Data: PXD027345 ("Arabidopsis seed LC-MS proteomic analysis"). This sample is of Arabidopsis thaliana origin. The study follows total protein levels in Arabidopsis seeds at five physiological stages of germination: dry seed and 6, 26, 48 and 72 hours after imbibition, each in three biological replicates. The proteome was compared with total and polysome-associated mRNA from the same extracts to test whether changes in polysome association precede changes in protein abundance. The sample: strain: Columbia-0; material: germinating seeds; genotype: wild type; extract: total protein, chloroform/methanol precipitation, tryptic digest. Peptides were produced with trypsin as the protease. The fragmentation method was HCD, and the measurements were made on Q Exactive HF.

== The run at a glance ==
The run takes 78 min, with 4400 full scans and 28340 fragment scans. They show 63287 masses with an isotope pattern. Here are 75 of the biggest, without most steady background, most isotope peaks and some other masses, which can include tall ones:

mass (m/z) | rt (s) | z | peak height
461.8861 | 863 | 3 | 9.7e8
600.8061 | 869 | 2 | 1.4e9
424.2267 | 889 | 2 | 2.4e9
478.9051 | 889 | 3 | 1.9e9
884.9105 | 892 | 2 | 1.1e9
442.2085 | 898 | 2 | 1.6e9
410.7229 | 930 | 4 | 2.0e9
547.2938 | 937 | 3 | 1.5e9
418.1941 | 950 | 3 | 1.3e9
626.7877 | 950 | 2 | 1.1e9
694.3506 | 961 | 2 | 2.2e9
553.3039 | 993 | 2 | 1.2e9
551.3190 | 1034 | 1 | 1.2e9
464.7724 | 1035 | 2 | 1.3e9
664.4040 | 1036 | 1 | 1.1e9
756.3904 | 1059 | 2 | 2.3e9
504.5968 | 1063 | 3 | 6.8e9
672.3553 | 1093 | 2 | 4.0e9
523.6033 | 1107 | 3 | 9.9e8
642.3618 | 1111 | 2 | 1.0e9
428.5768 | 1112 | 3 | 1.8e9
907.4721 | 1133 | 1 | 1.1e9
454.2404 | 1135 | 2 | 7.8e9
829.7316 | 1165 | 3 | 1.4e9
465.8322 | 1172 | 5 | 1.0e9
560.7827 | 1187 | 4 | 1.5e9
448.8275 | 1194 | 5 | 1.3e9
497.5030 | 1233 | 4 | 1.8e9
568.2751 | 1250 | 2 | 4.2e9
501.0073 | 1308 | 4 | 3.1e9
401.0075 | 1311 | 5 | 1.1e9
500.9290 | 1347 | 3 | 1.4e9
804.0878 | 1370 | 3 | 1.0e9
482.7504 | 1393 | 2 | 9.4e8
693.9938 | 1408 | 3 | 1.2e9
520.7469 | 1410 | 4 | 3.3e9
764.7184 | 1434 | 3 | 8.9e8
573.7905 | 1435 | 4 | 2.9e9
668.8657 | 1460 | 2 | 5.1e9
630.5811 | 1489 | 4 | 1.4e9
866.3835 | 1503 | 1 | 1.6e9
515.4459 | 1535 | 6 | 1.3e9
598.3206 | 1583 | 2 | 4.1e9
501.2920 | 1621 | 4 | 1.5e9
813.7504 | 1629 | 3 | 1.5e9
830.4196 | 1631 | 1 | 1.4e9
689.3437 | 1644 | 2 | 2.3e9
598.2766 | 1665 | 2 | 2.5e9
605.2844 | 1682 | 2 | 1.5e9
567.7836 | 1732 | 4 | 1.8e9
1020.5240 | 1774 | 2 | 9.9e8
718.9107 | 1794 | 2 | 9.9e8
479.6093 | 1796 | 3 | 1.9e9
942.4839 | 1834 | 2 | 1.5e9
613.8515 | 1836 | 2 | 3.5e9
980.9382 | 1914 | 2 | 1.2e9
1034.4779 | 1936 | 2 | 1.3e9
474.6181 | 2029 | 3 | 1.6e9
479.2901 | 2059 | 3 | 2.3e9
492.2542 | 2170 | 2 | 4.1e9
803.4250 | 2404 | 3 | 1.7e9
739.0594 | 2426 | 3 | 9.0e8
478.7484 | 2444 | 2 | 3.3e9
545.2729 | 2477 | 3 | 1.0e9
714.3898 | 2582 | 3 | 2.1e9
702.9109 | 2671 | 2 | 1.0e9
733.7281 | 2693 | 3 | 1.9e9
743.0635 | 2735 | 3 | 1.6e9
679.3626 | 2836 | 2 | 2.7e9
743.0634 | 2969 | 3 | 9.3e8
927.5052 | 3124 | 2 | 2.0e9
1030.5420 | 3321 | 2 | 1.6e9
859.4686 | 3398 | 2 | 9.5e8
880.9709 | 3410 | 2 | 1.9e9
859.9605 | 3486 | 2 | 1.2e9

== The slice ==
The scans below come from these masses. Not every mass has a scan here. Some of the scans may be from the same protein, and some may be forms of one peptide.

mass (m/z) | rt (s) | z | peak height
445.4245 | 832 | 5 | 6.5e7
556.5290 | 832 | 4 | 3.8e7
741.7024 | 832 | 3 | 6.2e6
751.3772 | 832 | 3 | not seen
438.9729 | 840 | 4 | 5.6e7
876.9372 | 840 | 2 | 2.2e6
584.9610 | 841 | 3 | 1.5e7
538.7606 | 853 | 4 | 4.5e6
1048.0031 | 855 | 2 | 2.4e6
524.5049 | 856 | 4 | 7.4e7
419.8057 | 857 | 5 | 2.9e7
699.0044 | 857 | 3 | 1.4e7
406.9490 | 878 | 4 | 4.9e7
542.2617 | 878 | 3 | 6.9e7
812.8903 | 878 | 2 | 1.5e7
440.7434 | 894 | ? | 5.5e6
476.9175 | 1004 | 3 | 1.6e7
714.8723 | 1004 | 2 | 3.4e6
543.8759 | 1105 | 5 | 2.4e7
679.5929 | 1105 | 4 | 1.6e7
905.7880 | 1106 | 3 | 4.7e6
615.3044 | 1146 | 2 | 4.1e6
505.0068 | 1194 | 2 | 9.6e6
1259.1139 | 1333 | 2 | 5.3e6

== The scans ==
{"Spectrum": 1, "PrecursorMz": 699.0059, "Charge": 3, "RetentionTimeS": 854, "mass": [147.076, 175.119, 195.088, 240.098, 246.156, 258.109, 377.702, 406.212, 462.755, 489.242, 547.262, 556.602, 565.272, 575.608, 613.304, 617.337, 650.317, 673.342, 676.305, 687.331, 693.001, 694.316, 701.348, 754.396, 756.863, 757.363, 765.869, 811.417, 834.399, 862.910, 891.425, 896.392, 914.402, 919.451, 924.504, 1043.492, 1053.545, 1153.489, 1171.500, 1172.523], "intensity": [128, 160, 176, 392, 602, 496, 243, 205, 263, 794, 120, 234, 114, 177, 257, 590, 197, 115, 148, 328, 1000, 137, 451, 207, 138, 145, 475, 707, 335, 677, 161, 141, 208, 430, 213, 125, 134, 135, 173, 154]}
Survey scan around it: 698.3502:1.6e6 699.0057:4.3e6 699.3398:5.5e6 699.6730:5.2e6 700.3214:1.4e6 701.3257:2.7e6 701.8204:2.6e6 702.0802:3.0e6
Candidates:
* EQLGHEGYQEIGHKGGEAR - 99%
Interpreted peaks: 693.001 prec-H2O+++, 489.242 y5, 811.417 y8, 862.910 y16++, 246.156 y2, 617.337 y6, 258.109 b2, 765.869 y14++, 701.348 y13++, 919.451 y17++, 240.098 b2-H2O, 834.399 y15++, 462.755 y9++, 613.304 y17+++, 377.702 y7++, 924.504 y9, 914.402 b8, 754.396 y7, 406.212 y8++, 575.608 y16+++, 195.088 internal-GH, 1171.500 b10, 175.119 y1, 676.305 b6-H2O, 757.363 y14-NH3++, 896.392 b8-H2O, 756.863 y14-H2O++, 694.316 b6, 1153.489 b10-H2O, 1053.545 y10, 547.262 b5-H2O, 565.272 b5

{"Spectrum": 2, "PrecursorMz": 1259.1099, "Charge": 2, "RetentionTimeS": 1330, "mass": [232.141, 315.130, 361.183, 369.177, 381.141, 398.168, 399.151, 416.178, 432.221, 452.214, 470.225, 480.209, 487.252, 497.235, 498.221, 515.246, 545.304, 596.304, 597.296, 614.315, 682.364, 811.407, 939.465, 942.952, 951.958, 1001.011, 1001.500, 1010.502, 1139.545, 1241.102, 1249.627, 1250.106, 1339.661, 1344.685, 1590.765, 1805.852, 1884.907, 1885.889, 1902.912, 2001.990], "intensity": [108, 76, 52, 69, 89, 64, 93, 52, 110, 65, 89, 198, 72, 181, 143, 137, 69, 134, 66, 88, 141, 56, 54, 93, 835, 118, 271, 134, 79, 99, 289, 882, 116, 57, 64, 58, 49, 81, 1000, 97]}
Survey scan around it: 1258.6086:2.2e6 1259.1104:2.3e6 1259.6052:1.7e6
Candidates:
* QGETVVPGGTGGHSLEAQEHLAEGR isolated at M+1 - 99%
Interpreted peaks: 1902.912 y19, 1250.106 prec-NH3++, 951.958 y19++, 1001.500 y20++, 497.235 b5-H2O, 498.221 b5-NH3, 682.364 y6, 515.246 b5, 596.304 b6-H2O, 1010.502 y9, 1339.661 y12, 432.221 y4, 232.141 y2, 2001.990 y20, 399.151 b4-NH3, 942.952 y19-H2O++, 614.315 b6, 1885.889 y19-NH3, 1139.545 y10, 315.130 b3, 487.252 a5, 545.304 y5, 398.168 b4-H2O, 1590.765 y15, 1805.852 y18, 811.407 y7, 939.465 y8, 416.178 b4, 361.183 y3, 1884.907 y19-H2O

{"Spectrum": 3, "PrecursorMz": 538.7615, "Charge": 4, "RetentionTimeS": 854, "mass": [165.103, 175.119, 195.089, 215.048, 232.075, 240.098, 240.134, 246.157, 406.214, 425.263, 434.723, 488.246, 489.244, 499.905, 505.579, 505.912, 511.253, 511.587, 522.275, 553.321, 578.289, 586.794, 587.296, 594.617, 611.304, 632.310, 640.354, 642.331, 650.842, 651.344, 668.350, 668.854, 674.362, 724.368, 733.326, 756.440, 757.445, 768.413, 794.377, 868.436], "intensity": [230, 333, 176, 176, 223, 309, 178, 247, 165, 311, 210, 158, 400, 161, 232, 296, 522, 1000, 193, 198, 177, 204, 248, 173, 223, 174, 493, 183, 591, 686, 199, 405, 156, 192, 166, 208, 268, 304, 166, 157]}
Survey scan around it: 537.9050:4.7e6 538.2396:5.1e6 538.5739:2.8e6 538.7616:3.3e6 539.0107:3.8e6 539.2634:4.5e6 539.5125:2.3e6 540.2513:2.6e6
Against scan 1, this peptide measures about 57.02 Da heavier. Recurring here: scan 1's y1, y2 and y5. Shifted by that mass, divided by the ion's charge: scan 1's y6 to 674.362, y7++ to 406.214, y8 to 868.436, y8++ to 434.723, y14++ to 794.377.
Candidates:
* EQLGHEGYQEIGHK(cam)GGEAR - 70%
* EQLGHEGYQEIGH(cam)KGGEAR - 5%
Interpreted peaks, assuming the first: 489.244 y5, 175.119 y1, 240.098 b2-H2O, 246.157 y2, 611.304 y11-NH3++, 434.723 y8++, 632.310 y17+++, 594.617 y16+++, 733.326 b7-H2O, 794.377 y14++, 406.214 y7++, 868.436 y8, 674.362 y6

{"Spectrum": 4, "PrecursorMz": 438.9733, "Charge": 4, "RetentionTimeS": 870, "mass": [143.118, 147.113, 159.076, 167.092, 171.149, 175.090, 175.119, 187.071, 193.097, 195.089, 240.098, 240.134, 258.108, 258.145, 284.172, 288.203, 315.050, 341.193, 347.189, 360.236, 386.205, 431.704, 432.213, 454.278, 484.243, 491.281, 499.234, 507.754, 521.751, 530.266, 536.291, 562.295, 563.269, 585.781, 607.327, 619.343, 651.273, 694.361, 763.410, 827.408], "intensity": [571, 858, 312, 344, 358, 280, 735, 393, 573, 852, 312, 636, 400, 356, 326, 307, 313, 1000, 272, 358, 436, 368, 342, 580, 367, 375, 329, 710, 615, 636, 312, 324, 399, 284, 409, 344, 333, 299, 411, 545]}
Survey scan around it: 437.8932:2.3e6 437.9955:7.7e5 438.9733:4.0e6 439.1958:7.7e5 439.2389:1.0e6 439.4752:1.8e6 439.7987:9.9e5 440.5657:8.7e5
Candidates:
* KEQLGHEGYQEIGHK - 99%
Interpreted peaks: 341.193 y3, 147.113 y1, 240.134 b2-H2O, 521.751 b9++, 454.278 y4, 386.205 b3, 431.704 b8-NH3++, 258.145 b2, 284.172 y2, 585.781 b10++, 347.189 b6++

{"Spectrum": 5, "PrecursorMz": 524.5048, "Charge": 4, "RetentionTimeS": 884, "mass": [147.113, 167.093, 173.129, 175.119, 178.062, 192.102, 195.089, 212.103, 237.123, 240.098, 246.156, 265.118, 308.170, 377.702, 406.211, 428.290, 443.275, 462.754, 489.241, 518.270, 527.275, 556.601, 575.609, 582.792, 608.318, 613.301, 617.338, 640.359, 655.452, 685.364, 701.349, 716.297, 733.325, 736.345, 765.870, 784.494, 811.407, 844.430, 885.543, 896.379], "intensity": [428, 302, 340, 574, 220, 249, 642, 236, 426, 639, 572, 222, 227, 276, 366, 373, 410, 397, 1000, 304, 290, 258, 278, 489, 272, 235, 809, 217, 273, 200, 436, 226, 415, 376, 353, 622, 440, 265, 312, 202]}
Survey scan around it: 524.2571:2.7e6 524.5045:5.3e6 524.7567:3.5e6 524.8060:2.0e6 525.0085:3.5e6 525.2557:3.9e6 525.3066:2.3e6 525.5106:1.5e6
The same neutral mass as scan 1, at another charge. The peaks in common include scan 1's y6, y7++, y8++, y9++, y13++, y14++, y16+++ and y17+++.
Candidates:
* EQLGHEGYQEIGHKGGEAR - 99%
Interpreted peaks: 489.241 y5, 617.338 y6, 195.089 internal-GH, 240.098 b2-H2O, 175.119 y1, 246.156 y2, 582.792 y11-NH3++, 701.349 y13++, 733.325 b7-H2O, 462.754 y9++, 406.211 y8++, 765.870 y14++, 518.270 y10-H2O++, 167.093 internal-GH-CO, 527.275 y10++, 575.609 y16+++, 377.702 y7++, 556.601 y15+++, 613.301 y17+++, 308.170 internal-LGH

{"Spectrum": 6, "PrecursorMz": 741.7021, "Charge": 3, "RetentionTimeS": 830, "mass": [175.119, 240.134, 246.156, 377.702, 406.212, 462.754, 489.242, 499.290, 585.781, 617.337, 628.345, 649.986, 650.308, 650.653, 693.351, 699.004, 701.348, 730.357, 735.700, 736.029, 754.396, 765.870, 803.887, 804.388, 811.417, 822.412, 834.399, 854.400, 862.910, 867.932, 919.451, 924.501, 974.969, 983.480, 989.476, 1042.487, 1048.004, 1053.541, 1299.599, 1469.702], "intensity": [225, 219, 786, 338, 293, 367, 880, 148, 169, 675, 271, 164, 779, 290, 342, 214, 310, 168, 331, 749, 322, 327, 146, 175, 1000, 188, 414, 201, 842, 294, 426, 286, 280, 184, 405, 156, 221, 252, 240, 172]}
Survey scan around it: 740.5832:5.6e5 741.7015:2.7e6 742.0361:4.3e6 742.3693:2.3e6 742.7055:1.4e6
Relative to scan 1, the neutral mass is about 128.09 Da heavier. The peaks in common include scan 1's y9, y9++, y10, y13++, y14++, y15++, y16++ and y17++. Moved by the same mass: scan 1's b6 to 822.412 (b7 here), b8 to 1042.487 (b9 here), b10 to 1299.599 (b11 here).
Candidates:
* KEQLGHEGYQEIGHKGGEAR - 99%
Interpreted peaks: 811.417 y8, 489.242 y5, 862.910 y16++, 246.156 y2, 650.308 b11++, 736.029 prec-NH3+++, 617.337 y6, 919.451 y17++, 834.399 y15++, 989.476 b18++, 462.754 y9++, 377.702 y7++, 735.700 prec-H2O+++, 765.870 y14++, 754.396 y7, 701.348 y13++, 867.932 b15++, 406.212 y8++, 924.501 y9, 974.969 y18-NH3++, 1053.541 y10, 1299.599 b11, 175.119 y1, 1048.004 y19++, 240.134 b2-H2O, 699.004 y19+++, 854.400 y16-NH3++, 822.412 b7, 983.480 y18++, 804.388 b14++ 13C, 1469.702 b13, 585.781 b10++, 1042.487 b9, 499.290 b4, 803.887 b14++

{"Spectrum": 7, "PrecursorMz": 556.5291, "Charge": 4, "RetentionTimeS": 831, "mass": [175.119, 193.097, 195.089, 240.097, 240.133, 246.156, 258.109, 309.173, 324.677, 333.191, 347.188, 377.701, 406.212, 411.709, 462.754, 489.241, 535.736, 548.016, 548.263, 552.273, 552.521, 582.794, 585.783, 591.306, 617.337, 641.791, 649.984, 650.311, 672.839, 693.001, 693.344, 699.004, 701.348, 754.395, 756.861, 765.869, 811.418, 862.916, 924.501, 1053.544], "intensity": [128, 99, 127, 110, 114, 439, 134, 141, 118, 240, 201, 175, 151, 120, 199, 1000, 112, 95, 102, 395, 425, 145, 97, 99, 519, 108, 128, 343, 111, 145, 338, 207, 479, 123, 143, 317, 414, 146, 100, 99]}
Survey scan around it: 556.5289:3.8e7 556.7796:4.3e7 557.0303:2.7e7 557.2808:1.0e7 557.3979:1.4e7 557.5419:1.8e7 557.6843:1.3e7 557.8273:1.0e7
Same neutral mass as scan 6, at another charge and at about the same time. The peaks in common include that scan's y8++, y9, y9++, y10, y13++, y14++, y16++ and y19+++.
Candidates:
* KEQLGHEGYQEIGHKGGEAR - 99%
Interpreted peaks: 489.241 y5, 617.337 y6, 701.348 y13++, 246.156 y2, 552.521 prec-NH3++++ 13C, 811.418 y8, 552.273 prec-NH3++++, 765.869 y14++, 699.004 y19+++, 347.188 b6++, 462.754 y9++, 377.701 y7++, 406.212 y8++, 862.916 y16++, 582.794 y11-NH3++, 756.861 y14-H2O++, 309.173 y6++, 258.109 internal-EQ, 175.119 y1, 195.089 internal-GH, 754.395 y7, 411.709 b7++, 240.133 b2-H2O, 672.839 y12++, 240.097 internal-EQ-H2O, 641.791 b11-NH3++, 924.501 y9, 1053.544 y10, 591.306 y11++, 585.783 b10++

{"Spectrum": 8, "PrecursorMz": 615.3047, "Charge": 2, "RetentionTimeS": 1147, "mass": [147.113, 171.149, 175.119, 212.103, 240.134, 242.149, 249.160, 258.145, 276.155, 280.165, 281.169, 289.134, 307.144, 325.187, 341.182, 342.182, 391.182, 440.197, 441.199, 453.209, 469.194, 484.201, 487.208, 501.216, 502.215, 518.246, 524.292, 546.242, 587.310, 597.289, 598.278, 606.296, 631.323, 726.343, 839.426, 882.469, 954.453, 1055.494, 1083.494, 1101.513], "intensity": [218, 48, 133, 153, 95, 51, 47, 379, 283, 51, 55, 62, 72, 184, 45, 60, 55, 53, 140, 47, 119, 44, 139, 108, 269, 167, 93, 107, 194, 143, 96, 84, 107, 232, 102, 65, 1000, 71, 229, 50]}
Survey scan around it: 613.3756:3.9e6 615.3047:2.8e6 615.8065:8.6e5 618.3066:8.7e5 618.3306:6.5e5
Candidates:
* (pyro)-QLSREELDEK - 99%
Interpreted peaks: 954.453 b8, 258.145 y2-H2O, 276.155 y2, 726.343 b6, 1083.494 b9, 147.113 y1, 839.426 b7, 606.296 prec-H2O++, 1055.494 a9, 391.182 y3

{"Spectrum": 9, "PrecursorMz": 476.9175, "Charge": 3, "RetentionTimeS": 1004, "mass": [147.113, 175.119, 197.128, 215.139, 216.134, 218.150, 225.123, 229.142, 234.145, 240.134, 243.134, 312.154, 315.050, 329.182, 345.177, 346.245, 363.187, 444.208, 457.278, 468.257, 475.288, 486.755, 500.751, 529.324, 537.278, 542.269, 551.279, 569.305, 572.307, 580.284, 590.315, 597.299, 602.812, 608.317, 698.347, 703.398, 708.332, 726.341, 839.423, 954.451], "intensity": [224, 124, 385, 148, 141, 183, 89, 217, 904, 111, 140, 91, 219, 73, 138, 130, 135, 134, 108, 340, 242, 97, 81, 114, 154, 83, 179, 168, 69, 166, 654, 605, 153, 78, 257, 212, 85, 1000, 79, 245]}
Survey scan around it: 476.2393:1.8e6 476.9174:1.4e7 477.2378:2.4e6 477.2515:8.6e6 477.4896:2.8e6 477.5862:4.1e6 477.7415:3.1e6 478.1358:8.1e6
Relative to scan 8, the neutral mass is about 199.14 Da heavier. The peaks in common include scan 8's b6, b7, b8 and y1. Moved by the same mass: that scan's y2 to 475.288 (y4 here), y3 to 590.315 (y5 here).
Candidates:
* (pyro)-QLSREELDEKAK - 99%
Interpreted peaks: 726.341 b6, 590.315 y5, 597.299 b5, 197.128 a2, 468.257 b4, 698.347 a6, 954.451 b8, 475.288 y4, 147.113 y1, 229.142 y4-H2O++, 703.398 y6, 218.150 y2, 569.305 a5, 602.812 y10++, 215.139 internal-EL-CO, 243.134 internal-EL, 444.208 internal-DEKA, 346.245 y3, 457.278 y4-H2O, 312.154 b3, 225.123 b2, 708.332 b6-H2O, 839.423 b7, 329.182 internal-EKA, 572.307 y5-H2O

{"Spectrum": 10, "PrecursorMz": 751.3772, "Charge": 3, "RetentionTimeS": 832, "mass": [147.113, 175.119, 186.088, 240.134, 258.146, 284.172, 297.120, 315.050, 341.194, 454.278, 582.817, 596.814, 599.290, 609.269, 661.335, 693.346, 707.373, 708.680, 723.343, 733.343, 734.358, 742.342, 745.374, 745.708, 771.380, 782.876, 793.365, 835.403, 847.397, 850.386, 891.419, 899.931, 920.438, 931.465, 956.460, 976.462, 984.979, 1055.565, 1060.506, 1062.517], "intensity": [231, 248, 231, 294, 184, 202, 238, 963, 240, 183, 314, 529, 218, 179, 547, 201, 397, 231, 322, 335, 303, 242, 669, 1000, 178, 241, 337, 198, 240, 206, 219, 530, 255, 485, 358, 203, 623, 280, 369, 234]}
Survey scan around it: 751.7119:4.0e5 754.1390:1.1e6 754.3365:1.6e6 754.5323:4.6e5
Compared with scan 4, the neutral mass is about 499.25 Da heavier. The peaks in common include that scan's y1, y2, y3 and y4. Moved by the same mass, divided by the ion's charge: scan 4's b6++ to 596.814 (b11++ here), b9++ to 771.380 (b14++ here), b10++ to 835.403 (b15++ here).
Candidates:
* GGQTRKEQLGHEGYQEIGHK - 90%
Interpreted peaks: 745.708 prec-NH3+++, 745.374 prec-H2O+++, 984.979 b18++, 661.335 b12++, 899.931 b16++, 596.814 b11++, 931.465 y8, 1060.506 y9, 956.460 b17++, 240.134 internal-KE-H2O, 1055.565 b10, 341.194 y3, 147.113 y1, 186.088 internal-GQ, 891.419 b16-NH3++, 599.290 y10++, 976.462 b18-NH3++, 284.172 y2, 835.403 b15++, 258.146 internal-KE, 454.278 y4, 771.380 b14++

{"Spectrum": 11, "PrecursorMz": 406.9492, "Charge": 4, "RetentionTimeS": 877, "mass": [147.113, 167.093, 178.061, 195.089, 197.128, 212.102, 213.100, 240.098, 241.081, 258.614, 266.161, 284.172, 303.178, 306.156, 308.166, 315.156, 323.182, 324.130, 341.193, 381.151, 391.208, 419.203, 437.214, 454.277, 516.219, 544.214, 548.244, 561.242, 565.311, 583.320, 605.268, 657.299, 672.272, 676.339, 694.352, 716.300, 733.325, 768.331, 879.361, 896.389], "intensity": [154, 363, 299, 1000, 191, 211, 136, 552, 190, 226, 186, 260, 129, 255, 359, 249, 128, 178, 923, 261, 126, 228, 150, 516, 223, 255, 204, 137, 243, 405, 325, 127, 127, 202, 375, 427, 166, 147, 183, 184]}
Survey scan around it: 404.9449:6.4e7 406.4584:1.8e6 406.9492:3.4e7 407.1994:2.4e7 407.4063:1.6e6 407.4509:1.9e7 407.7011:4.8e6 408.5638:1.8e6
Against scan 4, the neutral mass is about 128.10 Da lighter. Recurring here: that scan's y1, y2, y3 and y4.
Candidates:
* EQLGHEGYQEIGHK - 90%
Interpreted peaks: 341.193 y3, 240.098 b2-H2O, 454.277 y4, 583.320 y5, 694.352 y6-NH3, 381.151 internal-GHEG, 284.172 y2, 565.311 y5-H2O, 548.244 b5-NH3, 241.081 b2-NH3, 266.161 y2-H2O, 896.389 b8-H2O, 324.130 internal-GHE, 733.325 b7-H2O, 147.113 y1, 437.214 internal-LGHE, 323.182 y3-H2O

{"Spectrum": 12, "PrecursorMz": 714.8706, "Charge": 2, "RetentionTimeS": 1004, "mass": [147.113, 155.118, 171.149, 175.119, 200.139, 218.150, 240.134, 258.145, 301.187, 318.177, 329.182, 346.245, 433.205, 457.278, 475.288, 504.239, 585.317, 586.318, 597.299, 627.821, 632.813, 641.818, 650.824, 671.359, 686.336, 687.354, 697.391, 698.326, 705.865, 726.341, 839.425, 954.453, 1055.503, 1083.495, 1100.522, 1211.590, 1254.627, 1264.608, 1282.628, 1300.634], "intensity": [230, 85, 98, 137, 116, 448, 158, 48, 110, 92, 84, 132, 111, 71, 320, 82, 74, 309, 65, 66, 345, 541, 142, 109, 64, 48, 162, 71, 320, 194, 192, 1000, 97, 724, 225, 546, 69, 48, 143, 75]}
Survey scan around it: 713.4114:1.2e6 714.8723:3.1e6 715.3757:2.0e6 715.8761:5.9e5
The same neutral mass as scan 9, at another charge and at about the same time. Recurring here: scan 9's b5, b6, b7, b8, y1, y2, y3 and y4.
Candidates:
* (pyro)-QLSREELDEKAK - 99%
Interpreted peaks: 954.453 b8, 1083.495 b9, 1211.590 b10, 641.818 b11++, 218.150 y2, 632.813 b11-H2O++, 705.865 prec-H2O++, 475.288 y4, 147.113 y1, 726.341 b6, 839.425 b7, 240.134 internal-EK-H2O, 1282.628 b11, 346.245 y3, 200.139 y2-H2O, 1055.503 a9, 329.182 internal-EKA, 457.278 y4-H2O, 1254.627 a11, 597.299 b5, 1264.608 b11-H2O, 258.145 internal-EK

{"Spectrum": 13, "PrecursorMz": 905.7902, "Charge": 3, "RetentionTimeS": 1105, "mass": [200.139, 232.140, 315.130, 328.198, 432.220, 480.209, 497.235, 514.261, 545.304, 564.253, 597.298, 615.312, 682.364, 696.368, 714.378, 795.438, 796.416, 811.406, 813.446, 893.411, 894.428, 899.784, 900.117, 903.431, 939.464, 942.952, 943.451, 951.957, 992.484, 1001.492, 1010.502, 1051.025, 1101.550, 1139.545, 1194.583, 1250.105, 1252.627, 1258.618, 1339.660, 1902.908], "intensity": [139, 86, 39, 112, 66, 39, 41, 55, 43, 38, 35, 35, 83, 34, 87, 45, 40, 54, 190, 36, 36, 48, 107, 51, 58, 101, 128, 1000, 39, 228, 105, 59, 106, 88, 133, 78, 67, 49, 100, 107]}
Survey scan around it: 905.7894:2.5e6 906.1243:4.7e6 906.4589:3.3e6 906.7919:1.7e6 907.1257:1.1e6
Candidates:
* AKQGETVVPGGTGGHSLEAQEHLAEGR - 99%
Interpreted peaks: 951.957 y19++, 1001.492 y20++, 813.446 b8, 200.139 b2, 1194.583 y24++, 943.451 y19-NH3++, 328.198 b3, 900.117 prec-NH3+++, 1902.908 y19, 1101.550 y22++, 1010.502 y9, 942.952 y19-H2O++, 1339.660 y12, 1139.545 y10, 714.378 b7, 232.140 y2, 682.364 y6, 1250.105 y25-NH3++, 1252.627 y11, 432.220 y4, 1051.025 y21++, 939.464 y8, 514.261 b5, 811.406 y7, 903.431 y18++, 1258.618 y25++, 899.784 prec-H2O+++, 795.438 b8-H2O, 545.304 y5, 497.235 b5-NH3, 796.416 b8-NH3, 992.484 y9-H2O, 315.130 internal-QGE, 894.428 y18-H2O++, 615.312 b6, 597.298 b6-H2O, 696.368 b7-H2O

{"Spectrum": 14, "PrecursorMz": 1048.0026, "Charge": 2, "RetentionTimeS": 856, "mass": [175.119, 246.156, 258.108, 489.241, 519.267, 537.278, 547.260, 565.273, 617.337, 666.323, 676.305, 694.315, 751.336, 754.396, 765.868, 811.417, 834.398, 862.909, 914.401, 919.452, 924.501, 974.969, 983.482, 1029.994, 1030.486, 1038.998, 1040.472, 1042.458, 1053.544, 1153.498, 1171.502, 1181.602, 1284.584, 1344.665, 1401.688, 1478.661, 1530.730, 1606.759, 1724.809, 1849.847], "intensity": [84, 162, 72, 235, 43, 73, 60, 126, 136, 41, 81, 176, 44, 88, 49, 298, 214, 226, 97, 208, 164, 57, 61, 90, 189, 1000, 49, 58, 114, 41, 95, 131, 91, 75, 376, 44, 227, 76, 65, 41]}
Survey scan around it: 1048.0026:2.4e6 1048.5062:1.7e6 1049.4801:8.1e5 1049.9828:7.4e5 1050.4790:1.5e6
Same neutral mass as scan 5, in a different charge state and at about the same time. Shared peaks include scan 5's y1, y2, y5, y6 and y14++.
Candidates:
* EQLGHEGYQEIGHKGGEAR - 99%
Interpreted peaks: 1038.998 prec-H2O++, 1401.688 y13, 811.417 y8, 489.241 y5, 1530.730 y14, 862.909 y16++, 834.398 y15++, 919.452 y17++, 694.315 b6, 924.501 y9, 246.156 y2, 617.337 y6, 1181.602 y11, 565.273 b5, 1053.544 y10, 914.401 b8, 1171.502 b10, 1284.584 b11, 754.396 y7, 175.119 y1, 676.305 b6-H2O, 1606.759 b14, 1344.665 y12, 537.278 a5, 258.108 b2, 1724.809 y16, 983.482 y18++, 547.260 b5-H2O, 1042.458 b9, 974.969 y18-NH3++, 765.868 y14++, 1478.661 b13, 751.336 b7, 666.323 a6, 1849.847 b17, 1153.498 b10-H2O

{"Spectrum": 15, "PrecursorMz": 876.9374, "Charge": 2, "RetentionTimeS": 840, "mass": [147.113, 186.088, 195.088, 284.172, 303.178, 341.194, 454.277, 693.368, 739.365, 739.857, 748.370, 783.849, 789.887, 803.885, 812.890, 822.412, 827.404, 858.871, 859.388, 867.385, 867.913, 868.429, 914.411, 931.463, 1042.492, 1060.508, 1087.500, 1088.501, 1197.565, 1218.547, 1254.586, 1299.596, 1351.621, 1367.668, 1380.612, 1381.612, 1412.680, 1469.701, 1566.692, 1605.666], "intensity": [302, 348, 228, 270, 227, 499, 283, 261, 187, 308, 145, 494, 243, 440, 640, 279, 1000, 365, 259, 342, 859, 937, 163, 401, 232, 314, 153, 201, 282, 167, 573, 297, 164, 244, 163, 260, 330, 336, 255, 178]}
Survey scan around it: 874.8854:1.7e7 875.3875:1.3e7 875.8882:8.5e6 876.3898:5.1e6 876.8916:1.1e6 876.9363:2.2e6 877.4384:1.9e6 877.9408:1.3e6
The same neutral mass as scan 4, at another charge and at about the same time. Shared peaks include that scan's y1, y2, y3 and y4.
Candidates:
* KEQLGHEGYQEIGHK - 99%
Interpreted peaks: 868.429 prec-NH3++, 812.890 y14++, 1254.586 y11, 341.194 y3, 803.885 b14++, 931.463 y8, 1469.701 b13, 1412.680 b12, 1060.508 y9, 739.857 y13-NH3++, 147.113 y1, 1299.596 b11, 454.277 y4, 1197.565 y10, 822.412 b7, 284.172 y2, 693.368 b6, 1367.668 y12, 1042.492 b9, 195.088 internal-GH, 739.365 y13-H2O++, 748.370 y13++

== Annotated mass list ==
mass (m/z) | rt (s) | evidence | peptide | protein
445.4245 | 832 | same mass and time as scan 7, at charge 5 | KEQLGHEGYQEIGHKGGEAR | EM1
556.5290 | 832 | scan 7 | KEQLGHEGYQEIGHKGGEAR | EM1
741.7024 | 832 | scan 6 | KEQLGHEGYQEIGHKGGEAR | EM1
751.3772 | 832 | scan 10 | GGQTRKEQLGHEGYQEIGHK | EM1
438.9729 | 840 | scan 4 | KEQLGHEGYQEIGHK | EM1
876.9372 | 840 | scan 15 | KEQLGHEGYQEIGHK | EM1
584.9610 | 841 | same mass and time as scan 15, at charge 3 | KEQLGHEGYQEIGHK | EM1
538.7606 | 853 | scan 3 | EQLGHEGYQEIGHK(cam)GGEAR (uncertain) | EM1, if the peptide is right
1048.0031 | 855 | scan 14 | EQLGHEGYQEIGHKGGEAR | EM1
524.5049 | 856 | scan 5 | EQLGHEGYQEIGHKGGEAR | EM1
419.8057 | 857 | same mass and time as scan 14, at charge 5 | EQLGHEGYQEIGHKGGEAR | EM1
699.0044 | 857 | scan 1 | EQLGHEGYQEIGHKGGEAR | EM1
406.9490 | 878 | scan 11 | EQLGHEGYQEIGHK | EM1
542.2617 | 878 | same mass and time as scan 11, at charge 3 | EQLGHEGYQEIGHK | EM1
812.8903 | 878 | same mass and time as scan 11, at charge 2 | EQLGHEGYQEIGHK | EM1
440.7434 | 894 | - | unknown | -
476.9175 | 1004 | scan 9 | (pyro)-QLSREELDEKAK | EM1
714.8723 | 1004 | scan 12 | (pyro)-QLSREELDEKAK | EM1
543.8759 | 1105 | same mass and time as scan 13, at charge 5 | AKQGETVVPGGTGGHSLEAQEHLAEGR | EM1
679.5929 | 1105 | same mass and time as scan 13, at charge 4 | AKQGETVVPGGTGGHSLEAQEHLAEGR | EM1
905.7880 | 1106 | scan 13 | AKQGETVVPGGTGGHSLEAQEHLAEGR | EM1
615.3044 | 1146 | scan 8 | (pyro)-QLSREELDEK | EM1
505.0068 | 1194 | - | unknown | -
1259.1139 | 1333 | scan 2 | QGETVVPGGTGGHSLEAQEHLAEGR isolated at M+1 | EM1

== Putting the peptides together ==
- Scans 1, 2, 4, 5, 6, 7, 8, 9, 10, 11, 12, 13, 14 and 15: 9 peptides of Em-like protein GEA1 (EM1, Q07187). These scans cover residues 5-41 and 44-68 of its 152 residues. Scan 3 may belong here too.